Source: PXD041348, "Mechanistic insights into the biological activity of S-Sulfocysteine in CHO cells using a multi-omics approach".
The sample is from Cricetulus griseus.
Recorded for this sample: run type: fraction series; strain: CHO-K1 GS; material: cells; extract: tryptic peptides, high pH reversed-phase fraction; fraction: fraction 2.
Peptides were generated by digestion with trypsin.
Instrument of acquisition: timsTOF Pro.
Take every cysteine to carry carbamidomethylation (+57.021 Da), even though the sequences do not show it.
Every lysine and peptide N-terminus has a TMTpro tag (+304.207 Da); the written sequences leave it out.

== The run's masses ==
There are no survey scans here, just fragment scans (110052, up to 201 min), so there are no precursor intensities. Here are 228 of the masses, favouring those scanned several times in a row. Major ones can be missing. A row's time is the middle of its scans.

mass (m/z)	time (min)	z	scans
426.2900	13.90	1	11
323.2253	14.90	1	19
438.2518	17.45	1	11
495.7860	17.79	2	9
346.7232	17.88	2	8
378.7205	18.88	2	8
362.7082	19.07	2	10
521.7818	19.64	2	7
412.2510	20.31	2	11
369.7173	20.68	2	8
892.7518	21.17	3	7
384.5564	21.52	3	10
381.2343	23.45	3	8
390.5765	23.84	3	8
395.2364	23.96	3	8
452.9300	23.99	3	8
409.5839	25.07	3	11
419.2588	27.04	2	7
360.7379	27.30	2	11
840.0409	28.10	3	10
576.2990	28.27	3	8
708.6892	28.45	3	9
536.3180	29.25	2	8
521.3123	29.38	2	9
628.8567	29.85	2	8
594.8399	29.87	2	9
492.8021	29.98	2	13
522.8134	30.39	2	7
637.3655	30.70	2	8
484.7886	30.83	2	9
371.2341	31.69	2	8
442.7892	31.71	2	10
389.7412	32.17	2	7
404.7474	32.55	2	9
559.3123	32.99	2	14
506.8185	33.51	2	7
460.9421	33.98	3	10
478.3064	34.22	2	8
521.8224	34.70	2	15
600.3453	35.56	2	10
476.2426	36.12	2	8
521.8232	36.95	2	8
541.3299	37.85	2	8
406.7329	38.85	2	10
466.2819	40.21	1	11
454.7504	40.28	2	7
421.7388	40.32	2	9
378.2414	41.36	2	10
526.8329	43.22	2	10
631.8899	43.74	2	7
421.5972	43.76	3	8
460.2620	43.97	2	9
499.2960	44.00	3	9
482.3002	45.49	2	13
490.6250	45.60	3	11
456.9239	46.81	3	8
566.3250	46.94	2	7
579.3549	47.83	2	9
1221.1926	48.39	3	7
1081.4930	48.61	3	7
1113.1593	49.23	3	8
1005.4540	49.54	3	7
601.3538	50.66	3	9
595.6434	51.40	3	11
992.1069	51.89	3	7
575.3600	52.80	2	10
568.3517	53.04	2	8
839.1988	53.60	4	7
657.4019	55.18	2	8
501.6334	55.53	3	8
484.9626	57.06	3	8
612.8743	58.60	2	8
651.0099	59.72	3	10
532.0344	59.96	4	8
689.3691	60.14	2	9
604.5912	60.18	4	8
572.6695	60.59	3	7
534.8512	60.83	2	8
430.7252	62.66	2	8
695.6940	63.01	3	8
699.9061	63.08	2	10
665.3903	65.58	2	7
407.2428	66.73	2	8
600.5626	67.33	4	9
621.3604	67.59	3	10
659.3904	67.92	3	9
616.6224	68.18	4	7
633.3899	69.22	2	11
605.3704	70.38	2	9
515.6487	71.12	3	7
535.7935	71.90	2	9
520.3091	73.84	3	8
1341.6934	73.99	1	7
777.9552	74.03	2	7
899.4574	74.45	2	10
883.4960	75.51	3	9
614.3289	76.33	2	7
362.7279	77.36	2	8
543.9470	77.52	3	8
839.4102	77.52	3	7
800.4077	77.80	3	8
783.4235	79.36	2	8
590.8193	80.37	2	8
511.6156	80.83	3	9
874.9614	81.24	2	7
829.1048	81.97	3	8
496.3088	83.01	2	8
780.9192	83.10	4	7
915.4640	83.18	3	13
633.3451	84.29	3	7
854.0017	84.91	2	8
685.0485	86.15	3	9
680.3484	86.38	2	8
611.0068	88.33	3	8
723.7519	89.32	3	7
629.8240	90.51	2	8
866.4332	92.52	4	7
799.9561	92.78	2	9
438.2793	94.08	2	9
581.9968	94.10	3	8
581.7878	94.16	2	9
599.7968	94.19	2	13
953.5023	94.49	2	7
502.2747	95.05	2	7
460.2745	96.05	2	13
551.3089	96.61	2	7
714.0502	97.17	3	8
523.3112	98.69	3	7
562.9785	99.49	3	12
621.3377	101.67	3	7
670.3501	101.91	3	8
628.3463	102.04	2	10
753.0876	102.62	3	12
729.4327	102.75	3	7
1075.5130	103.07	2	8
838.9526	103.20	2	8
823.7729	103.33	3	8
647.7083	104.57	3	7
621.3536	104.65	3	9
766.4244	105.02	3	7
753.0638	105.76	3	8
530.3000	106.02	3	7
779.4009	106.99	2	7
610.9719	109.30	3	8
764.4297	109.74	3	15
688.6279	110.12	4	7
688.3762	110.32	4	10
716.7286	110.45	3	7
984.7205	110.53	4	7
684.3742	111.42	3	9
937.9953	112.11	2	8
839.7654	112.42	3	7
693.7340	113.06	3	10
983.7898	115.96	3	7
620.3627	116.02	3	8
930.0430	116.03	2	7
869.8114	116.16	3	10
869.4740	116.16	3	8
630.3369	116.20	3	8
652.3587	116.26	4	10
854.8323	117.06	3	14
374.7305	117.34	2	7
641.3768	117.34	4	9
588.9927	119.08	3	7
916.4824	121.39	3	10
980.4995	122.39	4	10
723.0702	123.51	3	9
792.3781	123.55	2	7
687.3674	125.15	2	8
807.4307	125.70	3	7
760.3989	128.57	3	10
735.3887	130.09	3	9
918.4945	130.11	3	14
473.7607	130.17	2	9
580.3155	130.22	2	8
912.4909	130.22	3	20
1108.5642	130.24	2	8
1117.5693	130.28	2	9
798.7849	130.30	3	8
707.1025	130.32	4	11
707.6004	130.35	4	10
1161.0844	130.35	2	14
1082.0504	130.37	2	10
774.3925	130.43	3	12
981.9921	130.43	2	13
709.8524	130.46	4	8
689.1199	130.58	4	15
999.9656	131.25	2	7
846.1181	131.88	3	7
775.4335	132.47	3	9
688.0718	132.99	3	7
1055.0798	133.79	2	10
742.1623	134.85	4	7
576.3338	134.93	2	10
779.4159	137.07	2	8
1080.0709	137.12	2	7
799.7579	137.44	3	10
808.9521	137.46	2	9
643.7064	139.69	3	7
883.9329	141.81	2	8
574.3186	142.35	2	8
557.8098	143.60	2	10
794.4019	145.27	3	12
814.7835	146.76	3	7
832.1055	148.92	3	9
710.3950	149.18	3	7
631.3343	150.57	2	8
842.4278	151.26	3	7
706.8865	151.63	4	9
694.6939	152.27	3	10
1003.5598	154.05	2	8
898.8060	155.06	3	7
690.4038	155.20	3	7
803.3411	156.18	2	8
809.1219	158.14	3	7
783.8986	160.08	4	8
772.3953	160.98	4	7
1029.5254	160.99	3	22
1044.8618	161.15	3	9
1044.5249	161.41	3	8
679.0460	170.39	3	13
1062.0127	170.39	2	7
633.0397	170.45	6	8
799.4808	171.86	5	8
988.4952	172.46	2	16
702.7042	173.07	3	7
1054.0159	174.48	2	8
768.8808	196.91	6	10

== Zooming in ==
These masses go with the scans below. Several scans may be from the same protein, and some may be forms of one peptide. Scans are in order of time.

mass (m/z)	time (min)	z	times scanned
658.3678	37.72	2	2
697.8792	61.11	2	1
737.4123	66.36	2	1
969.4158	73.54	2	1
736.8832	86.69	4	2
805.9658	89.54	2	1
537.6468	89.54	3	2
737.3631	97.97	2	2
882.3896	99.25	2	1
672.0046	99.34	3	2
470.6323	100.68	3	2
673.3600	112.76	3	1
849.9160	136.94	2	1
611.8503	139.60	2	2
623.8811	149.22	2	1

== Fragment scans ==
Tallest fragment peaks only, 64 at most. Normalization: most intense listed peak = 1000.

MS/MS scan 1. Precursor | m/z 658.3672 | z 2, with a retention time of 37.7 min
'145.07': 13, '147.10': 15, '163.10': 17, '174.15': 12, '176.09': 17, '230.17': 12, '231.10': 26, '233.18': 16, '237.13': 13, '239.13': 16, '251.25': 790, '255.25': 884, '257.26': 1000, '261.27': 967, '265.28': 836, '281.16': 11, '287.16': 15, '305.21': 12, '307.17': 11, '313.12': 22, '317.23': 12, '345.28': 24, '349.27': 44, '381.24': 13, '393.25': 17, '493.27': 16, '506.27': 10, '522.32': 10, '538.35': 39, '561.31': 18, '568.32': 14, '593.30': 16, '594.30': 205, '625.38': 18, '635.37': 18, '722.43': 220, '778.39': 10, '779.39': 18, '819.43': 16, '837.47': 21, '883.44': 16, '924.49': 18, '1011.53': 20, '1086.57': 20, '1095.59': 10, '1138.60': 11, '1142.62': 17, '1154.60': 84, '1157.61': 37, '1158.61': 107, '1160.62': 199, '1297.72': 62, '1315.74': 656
Proposed peptides:
* SSDPSSK (90%)
From: tRNA (32-2'-O)-methyltransferase regulator THADA (Thada, A0A9J7G4P3)
Assignments:
- 305.21: intact tag
- 538.35: y2
- 594.30: b3
- 625.38: y3
- 722.43: y4
- 778.39: b5
- 837.47: y5
- 924.49: y6
- 1315.74: prec

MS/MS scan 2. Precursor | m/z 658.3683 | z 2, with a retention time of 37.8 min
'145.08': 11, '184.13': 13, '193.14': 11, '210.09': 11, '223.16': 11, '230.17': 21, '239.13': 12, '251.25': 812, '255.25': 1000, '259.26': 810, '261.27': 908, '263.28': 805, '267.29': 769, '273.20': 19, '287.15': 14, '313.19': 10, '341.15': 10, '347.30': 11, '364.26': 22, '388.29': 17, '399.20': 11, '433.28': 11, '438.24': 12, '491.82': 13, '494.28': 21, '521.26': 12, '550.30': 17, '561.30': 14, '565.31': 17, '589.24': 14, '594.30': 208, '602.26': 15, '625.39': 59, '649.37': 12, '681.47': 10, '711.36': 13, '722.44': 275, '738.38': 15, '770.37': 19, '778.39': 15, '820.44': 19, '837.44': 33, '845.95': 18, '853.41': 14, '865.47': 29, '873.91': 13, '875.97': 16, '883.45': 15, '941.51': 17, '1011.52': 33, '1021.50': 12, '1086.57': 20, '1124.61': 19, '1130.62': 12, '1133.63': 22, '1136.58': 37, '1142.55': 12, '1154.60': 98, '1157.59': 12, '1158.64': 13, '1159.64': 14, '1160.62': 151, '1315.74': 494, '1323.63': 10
Same precursor as scan 1 and at about the same time. Shared peaks include scan 1's b3, b5, y3 and y4.
Proposed peptides:
* SSDPSSK (90%)
From: tRNA (32-2'-O)-methyltransferase regulator THADA (Thada, A0A9J7G4P3)
Assignments:
- 364.26: a1
- 594.30: b3
- 625.39: y3
- 649.37: prec-H2O²⁺
- 722.44: y4
- 778.39: b5
- 820.44: y5-NH3
- 1315.74: prec

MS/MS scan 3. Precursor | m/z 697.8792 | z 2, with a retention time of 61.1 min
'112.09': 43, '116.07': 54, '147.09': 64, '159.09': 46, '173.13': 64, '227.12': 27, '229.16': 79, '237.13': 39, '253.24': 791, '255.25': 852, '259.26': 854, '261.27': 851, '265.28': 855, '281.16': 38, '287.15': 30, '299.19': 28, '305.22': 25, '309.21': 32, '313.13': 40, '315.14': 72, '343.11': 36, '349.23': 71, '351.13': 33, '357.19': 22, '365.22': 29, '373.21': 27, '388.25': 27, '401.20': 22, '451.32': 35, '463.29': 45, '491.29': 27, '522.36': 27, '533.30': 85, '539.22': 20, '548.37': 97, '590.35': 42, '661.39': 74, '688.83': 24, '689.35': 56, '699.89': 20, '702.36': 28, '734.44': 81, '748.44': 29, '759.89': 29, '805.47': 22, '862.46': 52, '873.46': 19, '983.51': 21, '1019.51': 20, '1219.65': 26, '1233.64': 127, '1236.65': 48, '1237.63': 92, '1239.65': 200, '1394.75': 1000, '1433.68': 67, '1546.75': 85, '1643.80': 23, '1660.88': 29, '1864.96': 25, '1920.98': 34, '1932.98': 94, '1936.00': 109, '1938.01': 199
Proposed peptides:
* ASLNGDSSIAR (90%)
From: tRNA (32-2'-O)-methyltransferase regulator THADA (Thada, A0A9J7G4P3)
Assignments:
- 112.09: Imm-R-NH3
- 401.20: y8-H2O²⁺
- 463.29: b2
- 533.30: y5
- 548.37: a3
- 862.46: b6
- 1019.51: y10
- 1394.75: prec
Looks chimeric with: GEVAPDAK, charge 2, m/z 697.91; its peaks: y1 451.32, y2 522.36, b3 590.35, b4 661.39, y4 734.44, y5 805.47, b6 873.46

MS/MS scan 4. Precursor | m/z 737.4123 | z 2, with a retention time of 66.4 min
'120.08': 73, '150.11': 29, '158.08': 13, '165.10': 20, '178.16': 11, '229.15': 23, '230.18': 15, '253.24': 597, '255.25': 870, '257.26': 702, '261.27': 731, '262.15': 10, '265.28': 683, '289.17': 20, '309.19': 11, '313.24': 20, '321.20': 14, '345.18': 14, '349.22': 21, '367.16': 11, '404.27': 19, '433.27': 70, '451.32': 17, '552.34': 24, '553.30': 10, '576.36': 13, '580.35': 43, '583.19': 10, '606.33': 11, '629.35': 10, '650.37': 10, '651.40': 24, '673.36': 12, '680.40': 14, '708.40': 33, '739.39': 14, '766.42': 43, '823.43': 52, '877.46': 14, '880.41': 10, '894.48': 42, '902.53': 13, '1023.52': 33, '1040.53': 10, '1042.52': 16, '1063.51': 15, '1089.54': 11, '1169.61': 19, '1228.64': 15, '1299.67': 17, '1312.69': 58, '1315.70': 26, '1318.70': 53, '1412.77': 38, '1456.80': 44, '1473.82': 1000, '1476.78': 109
Proposed peptides:
* QFQDAEK (90%)
From: tRNA (32-2'-O)-methyltransferase regulator THADA (Thada, A0A9J7G4P3)
Assignments:
- 120.08: Imm-F
- 433.27: b1
- 451.32: y1
- 552.34: a2
- 580.35: b2
- 651.40: y3
- 680.40: a3
- 708.40: b3
- 766.42: y4
- 823.43: b4
- 877.46: y5-NH3
- 894.48: y5
- 1023.52: b6
- 1473.82: prec

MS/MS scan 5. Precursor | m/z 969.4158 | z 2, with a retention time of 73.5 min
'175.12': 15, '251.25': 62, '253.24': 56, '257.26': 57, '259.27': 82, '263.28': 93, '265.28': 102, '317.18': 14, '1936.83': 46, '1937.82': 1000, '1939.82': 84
Proposed peptides:
* CCYSCTPQSWER (60%)
From: Glycerol-3-phosphate acyltransferase 1, mitochondrial (Gpam, A0A8C2MXE3), if the peptide is right
Assignments:
- 175.12: y1
- 1937.82: prec

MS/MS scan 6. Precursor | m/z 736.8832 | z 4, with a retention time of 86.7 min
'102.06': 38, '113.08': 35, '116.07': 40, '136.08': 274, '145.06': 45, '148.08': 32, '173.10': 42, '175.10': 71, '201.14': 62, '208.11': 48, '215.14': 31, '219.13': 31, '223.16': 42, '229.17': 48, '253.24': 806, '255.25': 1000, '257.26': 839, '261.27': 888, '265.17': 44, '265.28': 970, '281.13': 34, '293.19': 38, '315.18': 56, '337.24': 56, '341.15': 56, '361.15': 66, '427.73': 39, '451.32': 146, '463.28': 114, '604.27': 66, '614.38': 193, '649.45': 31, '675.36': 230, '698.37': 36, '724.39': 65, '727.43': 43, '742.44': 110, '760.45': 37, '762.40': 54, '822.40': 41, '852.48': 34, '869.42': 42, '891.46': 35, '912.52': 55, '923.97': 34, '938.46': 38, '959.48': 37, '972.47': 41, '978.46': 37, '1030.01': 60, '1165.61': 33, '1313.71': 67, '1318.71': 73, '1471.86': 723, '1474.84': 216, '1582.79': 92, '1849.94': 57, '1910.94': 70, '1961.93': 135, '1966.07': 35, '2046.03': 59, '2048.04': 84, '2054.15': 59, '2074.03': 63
Proposed peptides:
* SAPDSESGSSSERPPVSLQQYK (90%)
From: tRNA (32-2'-O)-methyltransferase regulator THADA (Thada, A0A9J7G4P3)
Assignments:
- 102.06: Imm-E
- 136.08: Imm-Y
- 451.32: y1
- 463.28: b2
- 614.38: y2
- 675.36: b4
- 742.44: y3
- 760.45: y10²⁺
- 762.40: b5
- 972.47: b17-H2O²⁺
- 978.46: b7
- 1961.93: b17

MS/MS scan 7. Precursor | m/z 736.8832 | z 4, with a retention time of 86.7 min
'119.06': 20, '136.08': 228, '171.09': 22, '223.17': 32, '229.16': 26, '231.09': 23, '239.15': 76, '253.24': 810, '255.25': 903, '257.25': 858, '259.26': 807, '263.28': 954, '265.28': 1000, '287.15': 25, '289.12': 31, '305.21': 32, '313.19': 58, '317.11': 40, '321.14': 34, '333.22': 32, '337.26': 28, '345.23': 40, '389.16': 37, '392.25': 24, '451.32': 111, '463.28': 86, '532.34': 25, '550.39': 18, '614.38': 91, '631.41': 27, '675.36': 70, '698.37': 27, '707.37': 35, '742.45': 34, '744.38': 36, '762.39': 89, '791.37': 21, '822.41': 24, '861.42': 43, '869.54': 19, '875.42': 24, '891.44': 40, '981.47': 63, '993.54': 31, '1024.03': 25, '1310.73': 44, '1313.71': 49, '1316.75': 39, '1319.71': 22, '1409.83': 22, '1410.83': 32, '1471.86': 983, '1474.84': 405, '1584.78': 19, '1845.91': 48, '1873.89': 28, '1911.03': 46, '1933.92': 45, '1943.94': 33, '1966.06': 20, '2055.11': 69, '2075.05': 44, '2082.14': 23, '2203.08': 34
Same precursor as scan 6 and at about the same time. The peaks in common include that scan's b2, b4, b5, y1, y2 and y3.
Proposed peptides:
* SAPDSESGSSSERPPVSLQQYK (90%)
From: tRNA (32-2'-O)-methyltransferase regulator THADA (Thada, A0A9J7G4P3)
Assignments:
- 136.08: Imm-Y
- 392.25: b1
- 451.32: y1
- 463.28: b2
- 532.34: a3
- 614.38: y2
- 675.36: b4
- 742.45: y3
- 744.38: b5-H2O
- 762.39: b5
- 791.37: b13²⁺
- 891.44: b6
- 981.47: b17²⁺
- 1943.94: b17-H2O
- 2203.08: b19

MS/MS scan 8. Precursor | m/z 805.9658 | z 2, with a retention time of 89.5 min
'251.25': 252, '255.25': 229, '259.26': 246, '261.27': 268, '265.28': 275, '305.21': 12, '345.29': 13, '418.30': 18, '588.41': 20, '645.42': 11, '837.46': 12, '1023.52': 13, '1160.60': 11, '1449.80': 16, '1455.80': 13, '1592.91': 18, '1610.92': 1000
Proposed peptides:
* LGLGEGAEEK (90%)
From: Regulator of chromosome condensation (Rcc1, A0A9J7JUE9)
Assignments:
- 305.21: intact tag
- 418.30: b1
- 588.41: b3
- 645.42: b4
- 837.46: y5
- 1023.52: y7
- 1160.60: b9
- 1610.92: prec

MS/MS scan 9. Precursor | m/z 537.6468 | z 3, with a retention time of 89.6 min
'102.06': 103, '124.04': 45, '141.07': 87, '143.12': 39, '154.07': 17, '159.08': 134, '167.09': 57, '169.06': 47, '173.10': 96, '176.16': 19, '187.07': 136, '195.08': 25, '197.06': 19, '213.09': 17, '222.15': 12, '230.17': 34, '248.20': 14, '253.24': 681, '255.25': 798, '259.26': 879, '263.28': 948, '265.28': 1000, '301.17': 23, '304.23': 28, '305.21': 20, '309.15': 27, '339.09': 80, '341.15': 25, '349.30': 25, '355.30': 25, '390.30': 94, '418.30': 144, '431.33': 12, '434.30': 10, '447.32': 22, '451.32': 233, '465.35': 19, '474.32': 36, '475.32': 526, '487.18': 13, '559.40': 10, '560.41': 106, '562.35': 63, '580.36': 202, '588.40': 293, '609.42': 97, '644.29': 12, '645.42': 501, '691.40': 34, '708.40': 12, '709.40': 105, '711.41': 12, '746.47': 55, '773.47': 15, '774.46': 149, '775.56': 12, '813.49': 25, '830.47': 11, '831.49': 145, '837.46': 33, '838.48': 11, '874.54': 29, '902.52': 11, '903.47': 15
The same neutral mass as scan 8, at another charge and at about the same time. The peaks in common include scan 8's b1, b3, b4 and y5.
Proposed peptides:
* LGLGEGAEEK (99%)
From: Regulator of chromosome condensation (Rcc1, A0A9J7JUE9)
Assignments:
- 102.06: Imm-E
- 390.30: a1
- 418.30: b1
- 447.32: a2
- 451.32: y1
- 475.32: b2
- 560.41: a3
- 562.35: y2-H2O
- 580.36: y2
- 588.40: b3
- 645.42: b4
- 691.40: y3-H2O
- 709.40: y3
- 746.47: a5
- 774.46: b5
- 831.49: b6
- 837.46: y5
- 902.52: b7

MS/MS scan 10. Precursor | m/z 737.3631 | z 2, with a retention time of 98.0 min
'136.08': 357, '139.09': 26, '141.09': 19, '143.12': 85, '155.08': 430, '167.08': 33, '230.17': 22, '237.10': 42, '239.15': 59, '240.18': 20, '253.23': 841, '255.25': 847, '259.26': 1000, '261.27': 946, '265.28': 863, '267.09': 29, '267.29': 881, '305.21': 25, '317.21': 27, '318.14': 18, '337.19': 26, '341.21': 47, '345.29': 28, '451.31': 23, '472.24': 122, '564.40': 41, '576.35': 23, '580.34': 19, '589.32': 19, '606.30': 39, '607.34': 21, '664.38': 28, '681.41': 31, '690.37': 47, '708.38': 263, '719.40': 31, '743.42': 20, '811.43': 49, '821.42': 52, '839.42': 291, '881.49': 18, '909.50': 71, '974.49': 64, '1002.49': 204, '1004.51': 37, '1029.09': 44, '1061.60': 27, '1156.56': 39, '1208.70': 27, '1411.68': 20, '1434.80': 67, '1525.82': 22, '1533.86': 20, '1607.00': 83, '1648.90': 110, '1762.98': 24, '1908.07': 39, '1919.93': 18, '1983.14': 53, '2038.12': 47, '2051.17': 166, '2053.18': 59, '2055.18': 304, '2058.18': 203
Proposed peptides: no reliable match

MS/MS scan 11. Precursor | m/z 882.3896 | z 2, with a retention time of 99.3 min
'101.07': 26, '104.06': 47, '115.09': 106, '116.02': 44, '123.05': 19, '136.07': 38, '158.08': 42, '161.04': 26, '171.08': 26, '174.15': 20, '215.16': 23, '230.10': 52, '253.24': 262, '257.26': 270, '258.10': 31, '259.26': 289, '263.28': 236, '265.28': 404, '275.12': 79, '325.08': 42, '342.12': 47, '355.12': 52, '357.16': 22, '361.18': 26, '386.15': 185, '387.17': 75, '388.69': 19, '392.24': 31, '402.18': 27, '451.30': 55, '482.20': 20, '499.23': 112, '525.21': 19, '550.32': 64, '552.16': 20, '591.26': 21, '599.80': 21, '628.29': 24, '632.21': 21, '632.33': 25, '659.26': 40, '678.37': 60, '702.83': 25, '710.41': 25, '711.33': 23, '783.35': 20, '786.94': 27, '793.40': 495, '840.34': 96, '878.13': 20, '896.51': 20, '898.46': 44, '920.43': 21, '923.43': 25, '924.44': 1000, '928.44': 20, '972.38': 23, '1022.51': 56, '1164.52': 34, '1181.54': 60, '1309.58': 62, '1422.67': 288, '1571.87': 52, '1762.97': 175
Proposed peptides:
* SSAQDMPCQICY (99%)
From: E3 ubiquitin-protein ligase ARIH1 (Arih1, A0A8C2MXR1)
Assignments:
- 136.07: Imm-Y
- 342.12: y2
- 386.15: int. PCQ
- 392.24: b1
- 499.23: int. PCQI
- 550.32: b3
- 659.26: int. PCQIC
- 678.37: b4
- 793.40: b5
- 840.34: y6
- 924.44: b6
- 1181.54: b8
- 1309.58: b9
- 1422.67: b10

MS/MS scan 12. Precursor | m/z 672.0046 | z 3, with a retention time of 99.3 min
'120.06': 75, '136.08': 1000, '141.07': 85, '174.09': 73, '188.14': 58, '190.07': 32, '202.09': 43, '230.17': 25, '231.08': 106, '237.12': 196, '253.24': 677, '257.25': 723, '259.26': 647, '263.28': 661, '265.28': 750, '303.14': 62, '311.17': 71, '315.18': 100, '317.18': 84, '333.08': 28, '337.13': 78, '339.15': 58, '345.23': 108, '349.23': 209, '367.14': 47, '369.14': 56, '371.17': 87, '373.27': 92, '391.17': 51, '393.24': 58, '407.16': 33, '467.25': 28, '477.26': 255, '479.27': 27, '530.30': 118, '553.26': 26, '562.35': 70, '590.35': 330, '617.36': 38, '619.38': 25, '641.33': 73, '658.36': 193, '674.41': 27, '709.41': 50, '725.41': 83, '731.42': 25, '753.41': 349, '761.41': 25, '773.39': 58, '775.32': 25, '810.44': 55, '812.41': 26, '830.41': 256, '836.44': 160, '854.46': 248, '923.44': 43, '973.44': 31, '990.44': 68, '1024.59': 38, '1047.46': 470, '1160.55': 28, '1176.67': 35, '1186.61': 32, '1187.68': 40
Proposed peptides:
* GDLYTLGCGDQGQLGR (99%)
From: Regulator of chromosome condensation (Rcc1, A0A9J7JUE9)
Assignments:
- 136.08: Imm-Y
- 345.23: y3
- 477.26: b2
- 530.30: y5
- 562.35: a3
- 590.35: b3
- 641.33: y6-NH3
- 658.36: y6
- 725.41: a4
- 753.41: b4
- 773.39: y7
- 812.41: y8-H2O
- 830.41: y8
- 836.44: b5-H2O
- 854.46: b5
- 990.44: y9
- 1047.46: y10
- 1160.55: y11

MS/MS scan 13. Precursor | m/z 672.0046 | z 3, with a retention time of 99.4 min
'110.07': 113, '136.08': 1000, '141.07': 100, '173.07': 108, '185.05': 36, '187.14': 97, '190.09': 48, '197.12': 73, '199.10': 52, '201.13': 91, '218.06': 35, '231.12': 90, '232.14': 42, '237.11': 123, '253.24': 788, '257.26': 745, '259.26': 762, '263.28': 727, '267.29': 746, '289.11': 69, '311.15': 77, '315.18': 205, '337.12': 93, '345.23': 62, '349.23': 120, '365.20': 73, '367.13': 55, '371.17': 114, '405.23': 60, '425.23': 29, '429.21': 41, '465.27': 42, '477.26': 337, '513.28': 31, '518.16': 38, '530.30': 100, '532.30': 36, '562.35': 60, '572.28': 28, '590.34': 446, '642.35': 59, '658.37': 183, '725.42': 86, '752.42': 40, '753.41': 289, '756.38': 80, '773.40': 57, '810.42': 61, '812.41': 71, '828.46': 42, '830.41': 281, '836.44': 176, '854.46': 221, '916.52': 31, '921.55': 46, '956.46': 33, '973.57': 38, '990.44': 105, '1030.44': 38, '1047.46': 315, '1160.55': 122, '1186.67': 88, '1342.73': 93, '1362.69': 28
The same precursor as scan 12 and at about the same time. Shared peaks include that scan's y3, y5, y6, y7, y8, y9, y10 and y11.
Proposed peptides:
* GDLYTLGCGDQGQLGR (99%)
From: Regulator of chromosome condensation (Rcc1, A0A9J7JUE9)
Assignments:
- 136.08: Imm-Y
- 232.14: y2
- 345.23: y3
- 477.26: b2
- 513.28: y5-NH3
- 530.30: y5
- 562.35: a3
- 590.34: b3
- 658.37: y6
- 725.42: a4
- 753.41: b4
- 773.40: y7
- 812.41: y8-H2O
- 830.41: y8
- 836.44: b5-H2O
- 854.46: b5
- 990.44: y9
- 1030.44: y10-NH3
- 1047.46: y10
- 1160.55: y11

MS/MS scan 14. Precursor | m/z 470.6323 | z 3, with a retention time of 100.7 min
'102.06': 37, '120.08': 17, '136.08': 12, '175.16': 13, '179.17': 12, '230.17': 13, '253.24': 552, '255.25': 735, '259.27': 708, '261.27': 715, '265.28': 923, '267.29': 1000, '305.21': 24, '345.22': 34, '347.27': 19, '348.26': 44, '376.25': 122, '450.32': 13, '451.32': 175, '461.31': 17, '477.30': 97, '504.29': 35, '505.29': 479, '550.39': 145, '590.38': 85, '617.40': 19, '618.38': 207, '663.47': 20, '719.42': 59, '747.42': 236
Proposed peptides:
* ELAELVK (85%)
From: Potassium channel subfamily T member 2 isoform X1 (Kcnt2, A0A8C2MCP0)
Assignments:
- 451.32: y1
- 550.39: y2
- 590.38: a3
- 618.38: b3
- 663.47: y3
- 719.42: a4
- 747.42: b4

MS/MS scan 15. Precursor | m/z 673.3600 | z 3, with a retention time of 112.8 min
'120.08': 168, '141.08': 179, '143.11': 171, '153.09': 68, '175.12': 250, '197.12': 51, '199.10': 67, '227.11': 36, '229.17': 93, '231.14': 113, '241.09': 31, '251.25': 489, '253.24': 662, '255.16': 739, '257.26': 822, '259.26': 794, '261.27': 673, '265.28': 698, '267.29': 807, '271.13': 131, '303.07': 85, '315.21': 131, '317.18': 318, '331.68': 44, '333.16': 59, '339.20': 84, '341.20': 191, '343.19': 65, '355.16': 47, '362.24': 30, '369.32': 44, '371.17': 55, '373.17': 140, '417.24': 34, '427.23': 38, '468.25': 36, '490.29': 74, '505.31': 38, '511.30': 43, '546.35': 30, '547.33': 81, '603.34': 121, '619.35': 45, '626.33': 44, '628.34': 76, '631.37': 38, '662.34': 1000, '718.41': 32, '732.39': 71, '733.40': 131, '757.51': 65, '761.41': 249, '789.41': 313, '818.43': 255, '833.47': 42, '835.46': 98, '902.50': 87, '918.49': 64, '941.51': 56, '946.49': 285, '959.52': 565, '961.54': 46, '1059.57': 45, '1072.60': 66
Proposed peptides:
* GQGDVGQLGLGESVLER (90%)
From: Regulator of chromosome condensation (Rcc1, A0A9J7JUE9)
Assignments:
- 175.12: y1
- 362.24: b1
- 373.17: int. GESV
- 417.24: y3
- 490.29: b2
- 603.34: y5
- 662.34: b4
- 732.39: y6
- 761.41: b5
- 789.41: y7
- 818.43: b6
- 902.50: y8
- 918.49: a7
- 941.51: y9-H2O
- 946.49: b7
- 959.52: y9
- 1059.57: b8
- 1072.60: y10

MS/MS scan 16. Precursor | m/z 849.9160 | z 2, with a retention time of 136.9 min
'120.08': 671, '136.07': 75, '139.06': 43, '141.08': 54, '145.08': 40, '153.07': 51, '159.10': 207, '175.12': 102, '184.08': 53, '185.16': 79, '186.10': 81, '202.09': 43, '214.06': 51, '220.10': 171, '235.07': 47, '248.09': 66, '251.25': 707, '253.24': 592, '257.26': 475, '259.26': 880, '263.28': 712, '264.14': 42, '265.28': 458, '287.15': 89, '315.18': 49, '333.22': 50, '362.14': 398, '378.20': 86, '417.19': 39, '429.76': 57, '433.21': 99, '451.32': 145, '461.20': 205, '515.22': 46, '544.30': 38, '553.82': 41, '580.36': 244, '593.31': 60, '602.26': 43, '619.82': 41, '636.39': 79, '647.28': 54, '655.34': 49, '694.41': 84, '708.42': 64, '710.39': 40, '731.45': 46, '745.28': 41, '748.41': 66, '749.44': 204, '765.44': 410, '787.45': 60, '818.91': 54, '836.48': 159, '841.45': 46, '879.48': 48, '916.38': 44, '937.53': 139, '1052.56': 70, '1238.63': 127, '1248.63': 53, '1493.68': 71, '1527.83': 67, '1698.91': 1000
Proposed peptides: no confident match

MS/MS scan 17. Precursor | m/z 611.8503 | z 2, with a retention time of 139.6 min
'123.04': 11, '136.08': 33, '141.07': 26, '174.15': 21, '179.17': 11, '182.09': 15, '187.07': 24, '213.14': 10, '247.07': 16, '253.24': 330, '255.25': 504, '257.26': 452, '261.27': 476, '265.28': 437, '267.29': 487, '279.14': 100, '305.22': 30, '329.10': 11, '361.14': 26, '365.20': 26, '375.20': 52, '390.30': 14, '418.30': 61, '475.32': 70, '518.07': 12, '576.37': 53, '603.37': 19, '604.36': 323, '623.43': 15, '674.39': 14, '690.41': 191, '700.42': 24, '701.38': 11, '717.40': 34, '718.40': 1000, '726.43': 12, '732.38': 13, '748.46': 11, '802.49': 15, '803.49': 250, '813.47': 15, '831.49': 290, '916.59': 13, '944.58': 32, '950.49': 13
Proposed peptides:
* LGENIIPY (98%)
From: tRNA (32-2'-O)-methyltransferase regulator THADA (Thada, A0A9J7G4P3)
Assignments:
- 136.08: Imm-Y
- 279.14: y2
- 305.22: intact tag
- 390.30: a1
- 418.30: b1
- 475.32: b2
- 576.37: a3
- 604.36: b3
- 690.41: a4
- 701.38: b4-NH3
- 718.40: b4
- 803.49: a5
- 813.47: b5-H2O
- 831.49: b5
- 944.58: b6

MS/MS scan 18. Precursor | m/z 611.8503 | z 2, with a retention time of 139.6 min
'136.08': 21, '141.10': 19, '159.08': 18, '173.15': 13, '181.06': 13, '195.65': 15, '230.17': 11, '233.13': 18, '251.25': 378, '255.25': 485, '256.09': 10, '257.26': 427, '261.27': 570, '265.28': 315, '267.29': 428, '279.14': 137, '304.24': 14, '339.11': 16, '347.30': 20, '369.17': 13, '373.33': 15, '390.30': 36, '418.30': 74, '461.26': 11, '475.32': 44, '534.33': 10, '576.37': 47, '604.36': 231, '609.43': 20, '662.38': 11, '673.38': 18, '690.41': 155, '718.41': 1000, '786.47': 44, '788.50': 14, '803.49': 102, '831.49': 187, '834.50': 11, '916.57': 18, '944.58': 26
The same precursor as scan 17 and at about the same time. Shared peaks include scan 17's b1, b2, b3, b4, b5, b6 and y2.
Proposed peptides:
* LGENIIPY (98%)
From: tRNA (32-2'-O)-methyltransferase regulator THADA (Thada, A0A9J7G4P3)
Assignments:
- 136.08: Imm-Y
- 279.14: y2
- 390.30: a1
- 418.30: b1
- 475.32: b2
- 576.37: a3
- 604.36: b3
- 690.41: a4
- 718.41: b4
- 831.49: b5
- 944.58: b6

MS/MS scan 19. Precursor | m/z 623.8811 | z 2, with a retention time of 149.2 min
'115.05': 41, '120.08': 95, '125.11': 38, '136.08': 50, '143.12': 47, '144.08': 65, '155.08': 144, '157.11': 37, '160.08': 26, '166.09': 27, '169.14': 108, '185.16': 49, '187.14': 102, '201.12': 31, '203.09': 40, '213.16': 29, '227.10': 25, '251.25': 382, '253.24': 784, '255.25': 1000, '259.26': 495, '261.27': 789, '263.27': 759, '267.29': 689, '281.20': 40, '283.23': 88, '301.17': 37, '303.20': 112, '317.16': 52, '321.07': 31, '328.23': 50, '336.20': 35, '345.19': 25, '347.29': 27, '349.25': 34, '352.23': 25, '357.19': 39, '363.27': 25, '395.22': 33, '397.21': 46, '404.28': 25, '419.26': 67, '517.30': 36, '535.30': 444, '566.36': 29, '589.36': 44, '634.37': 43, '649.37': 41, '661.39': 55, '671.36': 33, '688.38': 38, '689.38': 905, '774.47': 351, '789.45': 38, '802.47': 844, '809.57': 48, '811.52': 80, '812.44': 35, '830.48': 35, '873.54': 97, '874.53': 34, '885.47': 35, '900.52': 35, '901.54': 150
Proposed peptides:
* TEPGLVLTL (90%)
From: Regulator of chromosome condensation (Rcc1, A0A9J7JUE9)
Assignments:
- 328.23: y3-H2O
- 517.30: b2-H2O
- 535.30: b2
- 671.36: b4-H2O
- 689.38: b4
- 774.47: a5
- 802.47: b5
- 873.54: a6
- 901.54: b6

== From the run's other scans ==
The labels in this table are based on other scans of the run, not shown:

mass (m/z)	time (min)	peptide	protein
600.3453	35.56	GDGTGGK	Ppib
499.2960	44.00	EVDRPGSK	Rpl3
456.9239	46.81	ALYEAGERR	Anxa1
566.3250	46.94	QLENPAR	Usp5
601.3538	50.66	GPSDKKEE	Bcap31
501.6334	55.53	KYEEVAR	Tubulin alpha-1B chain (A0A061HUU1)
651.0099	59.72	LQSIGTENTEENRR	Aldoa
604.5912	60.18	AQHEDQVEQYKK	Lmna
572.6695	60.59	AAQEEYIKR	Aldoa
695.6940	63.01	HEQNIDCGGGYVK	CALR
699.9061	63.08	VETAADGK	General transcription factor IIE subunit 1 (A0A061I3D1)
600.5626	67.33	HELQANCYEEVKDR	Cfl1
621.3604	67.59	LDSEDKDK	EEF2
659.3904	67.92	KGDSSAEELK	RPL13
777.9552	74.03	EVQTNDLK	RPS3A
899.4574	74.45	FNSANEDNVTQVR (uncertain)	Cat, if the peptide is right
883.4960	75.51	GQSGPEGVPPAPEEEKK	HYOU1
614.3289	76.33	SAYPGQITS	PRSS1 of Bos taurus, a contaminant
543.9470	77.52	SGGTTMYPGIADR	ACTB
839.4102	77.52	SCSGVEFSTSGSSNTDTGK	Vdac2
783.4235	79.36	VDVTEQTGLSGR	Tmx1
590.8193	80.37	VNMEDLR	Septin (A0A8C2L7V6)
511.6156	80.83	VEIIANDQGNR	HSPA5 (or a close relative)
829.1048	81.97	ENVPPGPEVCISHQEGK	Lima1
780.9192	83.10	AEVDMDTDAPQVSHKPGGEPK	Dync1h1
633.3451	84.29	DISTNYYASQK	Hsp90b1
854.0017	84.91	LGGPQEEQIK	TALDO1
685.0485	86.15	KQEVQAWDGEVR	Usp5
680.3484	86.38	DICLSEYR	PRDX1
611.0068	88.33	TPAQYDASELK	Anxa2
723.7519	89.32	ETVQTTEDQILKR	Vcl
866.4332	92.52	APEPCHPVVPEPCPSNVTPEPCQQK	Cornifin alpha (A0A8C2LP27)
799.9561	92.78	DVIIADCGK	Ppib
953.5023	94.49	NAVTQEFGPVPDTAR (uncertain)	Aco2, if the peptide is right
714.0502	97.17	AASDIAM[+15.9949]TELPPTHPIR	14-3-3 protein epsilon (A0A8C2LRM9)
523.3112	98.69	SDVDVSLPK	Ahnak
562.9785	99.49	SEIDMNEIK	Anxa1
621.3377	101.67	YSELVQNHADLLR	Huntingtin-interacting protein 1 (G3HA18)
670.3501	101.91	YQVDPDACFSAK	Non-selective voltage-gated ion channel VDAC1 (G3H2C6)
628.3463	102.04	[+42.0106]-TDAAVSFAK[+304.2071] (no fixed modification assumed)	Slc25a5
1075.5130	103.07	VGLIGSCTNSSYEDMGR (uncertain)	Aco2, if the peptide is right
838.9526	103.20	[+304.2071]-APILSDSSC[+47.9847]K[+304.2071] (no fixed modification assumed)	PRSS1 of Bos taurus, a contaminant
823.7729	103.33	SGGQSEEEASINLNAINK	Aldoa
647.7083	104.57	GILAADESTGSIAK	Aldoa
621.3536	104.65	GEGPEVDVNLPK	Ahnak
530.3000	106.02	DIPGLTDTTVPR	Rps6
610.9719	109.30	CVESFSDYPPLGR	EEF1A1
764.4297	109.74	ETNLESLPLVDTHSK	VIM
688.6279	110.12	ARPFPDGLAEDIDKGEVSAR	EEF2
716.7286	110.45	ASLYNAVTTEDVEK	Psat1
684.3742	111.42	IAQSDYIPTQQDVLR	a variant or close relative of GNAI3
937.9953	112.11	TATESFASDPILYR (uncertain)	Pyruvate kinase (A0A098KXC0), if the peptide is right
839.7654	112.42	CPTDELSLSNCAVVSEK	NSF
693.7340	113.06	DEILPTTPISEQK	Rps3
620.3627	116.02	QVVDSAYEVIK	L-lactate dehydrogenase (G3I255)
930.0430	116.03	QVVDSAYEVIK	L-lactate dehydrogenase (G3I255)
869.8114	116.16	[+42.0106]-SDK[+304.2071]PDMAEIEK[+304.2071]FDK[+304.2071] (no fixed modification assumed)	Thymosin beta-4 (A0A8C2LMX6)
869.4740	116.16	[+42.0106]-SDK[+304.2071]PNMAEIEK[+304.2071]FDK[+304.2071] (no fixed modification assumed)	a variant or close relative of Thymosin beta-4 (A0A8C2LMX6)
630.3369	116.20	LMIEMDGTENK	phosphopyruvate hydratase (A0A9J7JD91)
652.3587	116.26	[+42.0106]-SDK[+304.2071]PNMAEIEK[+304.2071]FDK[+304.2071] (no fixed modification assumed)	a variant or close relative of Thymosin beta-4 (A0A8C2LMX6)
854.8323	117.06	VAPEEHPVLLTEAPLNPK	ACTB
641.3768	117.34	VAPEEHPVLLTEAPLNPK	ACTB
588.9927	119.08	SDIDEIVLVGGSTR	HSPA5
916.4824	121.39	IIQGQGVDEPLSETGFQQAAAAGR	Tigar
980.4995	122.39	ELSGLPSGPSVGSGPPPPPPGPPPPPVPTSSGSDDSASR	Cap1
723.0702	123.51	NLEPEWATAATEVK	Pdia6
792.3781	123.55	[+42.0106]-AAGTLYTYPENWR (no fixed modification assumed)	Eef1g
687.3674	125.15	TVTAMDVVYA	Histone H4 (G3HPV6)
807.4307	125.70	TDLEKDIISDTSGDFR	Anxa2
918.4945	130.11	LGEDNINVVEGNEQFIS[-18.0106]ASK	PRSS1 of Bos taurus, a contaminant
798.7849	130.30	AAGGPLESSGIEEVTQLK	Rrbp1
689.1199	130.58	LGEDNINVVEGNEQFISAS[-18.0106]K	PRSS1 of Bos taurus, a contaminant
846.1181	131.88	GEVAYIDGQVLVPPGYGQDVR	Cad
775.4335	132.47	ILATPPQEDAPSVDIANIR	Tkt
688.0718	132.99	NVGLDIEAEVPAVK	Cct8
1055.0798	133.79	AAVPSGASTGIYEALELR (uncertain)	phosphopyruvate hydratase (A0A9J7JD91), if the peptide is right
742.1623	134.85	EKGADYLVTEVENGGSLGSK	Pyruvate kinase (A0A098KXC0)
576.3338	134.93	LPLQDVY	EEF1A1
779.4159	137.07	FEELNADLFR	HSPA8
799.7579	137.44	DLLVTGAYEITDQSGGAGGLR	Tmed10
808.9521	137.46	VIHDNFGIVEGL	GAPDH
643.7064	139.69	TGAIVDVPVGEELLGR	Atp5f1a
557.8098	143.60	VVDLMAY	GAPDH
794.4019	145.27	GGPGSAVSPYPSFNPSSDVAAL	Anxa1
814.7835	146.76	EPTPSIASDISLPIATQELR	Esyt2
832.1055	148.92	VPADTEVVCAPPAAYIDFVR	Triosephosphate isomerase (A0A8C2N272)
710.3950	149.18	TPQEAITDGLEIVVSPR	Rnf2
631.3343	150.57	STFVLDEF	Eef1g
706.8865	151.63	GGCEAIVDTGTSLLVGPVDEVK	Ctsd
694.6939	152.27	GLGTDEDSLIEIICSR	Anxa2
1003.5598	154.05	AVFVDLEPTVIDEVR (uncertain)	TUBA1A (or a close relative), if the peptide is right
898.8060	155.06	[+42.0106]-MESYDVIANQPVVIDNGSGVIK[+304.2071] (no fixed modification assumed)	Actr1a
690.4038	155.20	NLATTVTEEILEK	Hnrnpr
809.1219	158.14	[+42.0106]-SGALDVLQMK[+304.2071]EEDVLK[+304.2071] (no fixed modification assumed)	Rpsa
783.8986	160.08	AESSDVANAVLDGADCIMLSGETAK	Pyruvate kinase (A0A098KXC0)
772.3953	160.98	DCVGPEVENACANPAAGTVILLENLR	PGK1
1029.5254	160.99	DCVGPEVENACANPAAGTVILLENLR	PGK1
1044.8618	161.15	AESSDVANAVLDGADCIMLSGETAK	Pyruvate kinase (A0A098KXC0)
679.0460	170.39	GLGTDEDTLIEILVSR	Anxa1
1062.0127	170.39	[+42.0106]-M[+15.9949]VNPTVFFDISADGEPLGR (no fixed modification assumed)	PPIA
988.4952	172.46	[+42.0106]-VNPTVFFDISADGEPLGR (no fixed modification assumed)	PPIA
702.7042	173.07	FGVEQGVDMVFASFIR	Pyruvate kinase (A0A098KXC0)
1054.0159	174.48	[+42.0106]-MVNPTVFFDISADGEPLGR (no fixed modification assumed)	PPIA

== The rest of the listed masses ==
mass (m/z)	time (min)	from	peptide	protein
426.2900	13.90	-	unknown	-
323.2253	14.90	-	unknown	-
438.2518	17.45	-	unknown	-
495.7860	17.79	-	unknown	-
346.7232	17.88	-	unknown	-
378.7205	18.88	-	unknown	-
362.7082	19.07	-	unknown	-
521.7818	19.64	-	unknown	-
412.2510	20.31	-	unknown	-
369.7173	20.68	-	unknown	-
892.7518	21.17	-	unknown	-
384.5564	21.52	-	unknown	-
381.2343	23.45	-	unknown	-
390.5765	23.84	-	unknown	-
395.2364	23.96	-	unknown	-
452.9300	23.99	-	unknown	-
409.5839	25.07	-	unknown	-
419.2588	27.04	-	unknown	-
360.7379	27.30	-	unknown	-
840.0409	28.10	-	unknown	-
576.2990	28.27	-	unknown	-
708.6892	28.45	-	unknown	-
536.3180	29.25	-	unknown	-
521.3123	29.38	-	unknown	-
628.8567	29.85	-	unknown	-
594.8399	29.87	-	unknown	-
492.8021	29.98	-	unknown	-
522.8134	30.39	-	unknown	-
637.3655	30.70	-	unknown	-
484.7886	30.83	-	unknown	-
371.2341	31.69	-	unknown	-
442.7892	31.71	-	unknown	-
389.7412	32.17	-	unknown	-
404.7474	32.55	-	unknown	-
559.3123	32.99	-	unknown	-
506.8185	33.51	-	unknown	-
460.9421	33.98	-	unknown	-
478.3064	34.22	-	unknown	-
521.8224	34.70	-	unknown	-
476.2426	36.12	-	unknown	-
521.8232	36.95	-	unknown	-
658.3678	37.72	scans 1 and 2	SSDPSSK	Thada
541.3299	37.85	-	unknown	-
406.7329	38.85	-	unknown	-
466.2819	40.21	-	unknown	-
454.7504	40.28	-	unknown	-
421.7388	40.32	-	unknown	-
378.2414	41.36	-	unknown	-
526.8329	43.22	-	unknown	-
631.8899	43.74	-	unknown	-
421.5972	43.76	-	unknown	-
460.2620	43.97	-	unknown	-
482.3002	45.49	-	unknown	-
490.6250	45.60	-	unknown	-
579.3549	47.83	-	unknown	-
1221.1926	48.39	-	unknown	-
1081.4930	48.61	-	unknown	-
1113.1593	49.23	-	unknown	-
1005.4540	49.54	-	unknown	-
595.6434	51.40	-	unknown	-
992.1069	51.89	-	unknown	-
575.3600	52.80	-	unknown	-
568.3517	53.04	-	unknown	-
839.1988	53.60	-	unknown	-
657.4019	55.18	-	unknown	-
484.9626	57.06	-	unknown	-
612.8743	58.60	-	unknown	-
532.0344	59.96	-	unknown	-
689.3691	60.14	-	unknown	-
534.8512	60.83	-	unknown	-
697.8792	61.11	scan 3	ASLNGDSSIAR	Thada
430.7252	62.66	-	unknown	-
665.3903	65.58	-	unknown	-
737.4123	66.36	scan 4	QFQDAEK	Thada
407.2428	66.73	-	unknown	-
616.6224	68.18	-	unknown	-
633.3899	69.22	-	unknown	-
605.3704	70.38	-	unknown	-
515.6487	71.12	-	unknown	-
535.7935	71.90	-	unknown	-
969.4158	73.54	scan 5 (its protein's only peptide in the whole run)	CCYSCTPQSWER (uncertain)	Gpam, if the peptide is right (rests on one peptide)
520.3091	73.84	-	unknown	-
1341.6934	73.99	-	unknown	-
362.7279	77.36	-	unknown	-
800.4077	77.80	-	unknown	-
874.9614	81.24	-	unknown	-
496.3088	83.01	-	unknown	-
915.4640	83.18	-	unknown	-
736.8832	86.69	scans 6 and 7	SAPDSESGSSSERPPVSLQQYK	Thada
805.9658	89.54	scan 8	LGLGEGAEEK	Rcc1
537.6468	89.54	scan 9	LGLGEGAEEK	Rcc1
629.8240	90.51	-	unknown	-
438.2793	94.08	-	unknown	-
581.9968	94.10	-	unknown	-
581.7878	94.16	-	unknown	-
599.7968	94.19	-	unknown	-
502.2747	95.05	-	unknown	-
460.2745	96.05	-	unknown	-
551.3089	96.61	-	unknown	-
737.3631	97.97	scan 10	unknown	-
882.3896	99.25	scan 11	SSAQDMPCQICY	Arih1
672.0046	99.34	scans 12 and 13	GDLYTLGCGDQGQLGR	Rcc1
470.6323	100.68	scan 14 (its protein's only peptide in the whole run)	ELAELVK	Kcnt2 (rests on one peptide)
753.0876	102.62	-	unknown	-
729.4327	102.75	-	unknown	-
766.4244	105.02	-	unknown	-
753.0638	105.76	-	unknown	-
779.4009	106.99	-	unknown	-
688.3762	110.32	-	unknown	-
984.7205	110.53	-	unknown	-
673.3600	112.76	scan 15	GQGDVGQLGLGESVLER	Rcc1
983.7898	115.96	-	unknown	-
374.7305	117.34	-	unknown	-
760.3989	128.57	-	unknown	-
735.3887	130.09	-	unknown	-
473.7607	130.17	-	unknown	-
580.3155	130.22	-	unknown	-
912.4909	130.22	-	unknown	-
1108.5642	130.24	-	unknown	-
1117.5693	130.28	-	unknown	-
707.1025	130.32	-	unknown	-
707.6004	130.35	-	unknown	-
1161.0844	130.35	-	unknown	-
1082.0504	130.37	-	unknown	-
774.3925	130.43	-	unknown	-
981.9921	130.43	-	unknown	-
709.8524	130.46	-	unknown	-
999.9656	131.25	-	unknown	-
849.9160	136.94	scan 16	unknown	-
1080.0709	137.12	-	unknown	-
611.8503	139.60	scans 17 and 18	LGENIIPY	Thada
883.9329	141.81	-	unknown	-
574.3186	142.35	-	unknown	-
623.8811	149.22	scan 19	TEPGLVLTL	Rcc1
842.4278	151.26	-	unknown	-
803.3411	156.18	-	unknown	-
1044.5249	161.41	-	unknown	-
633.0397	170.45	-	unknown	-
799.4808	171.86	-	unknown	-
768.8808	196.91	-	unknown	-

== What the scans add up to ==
- Scans 1, 2, 3, 4, 6, 7, 17 and 18: 5 peptides of tRNA (32-2'-O)-methyltransferase regulator THADA (Thada, A0A9J7G4P3). These scans cover residues 411-421, 730-751, 842-848, 1173-1179 and 1248-1255 of its 1995 residues.
- Scans 8, 9, 12, 13, 15 and 19: 4 peptides of Regulator of chromosome condensation (Rcc1, A0A9J7JUE9). These scans cover residues 78-103, 237-252 and 372-381 of its 467 residues.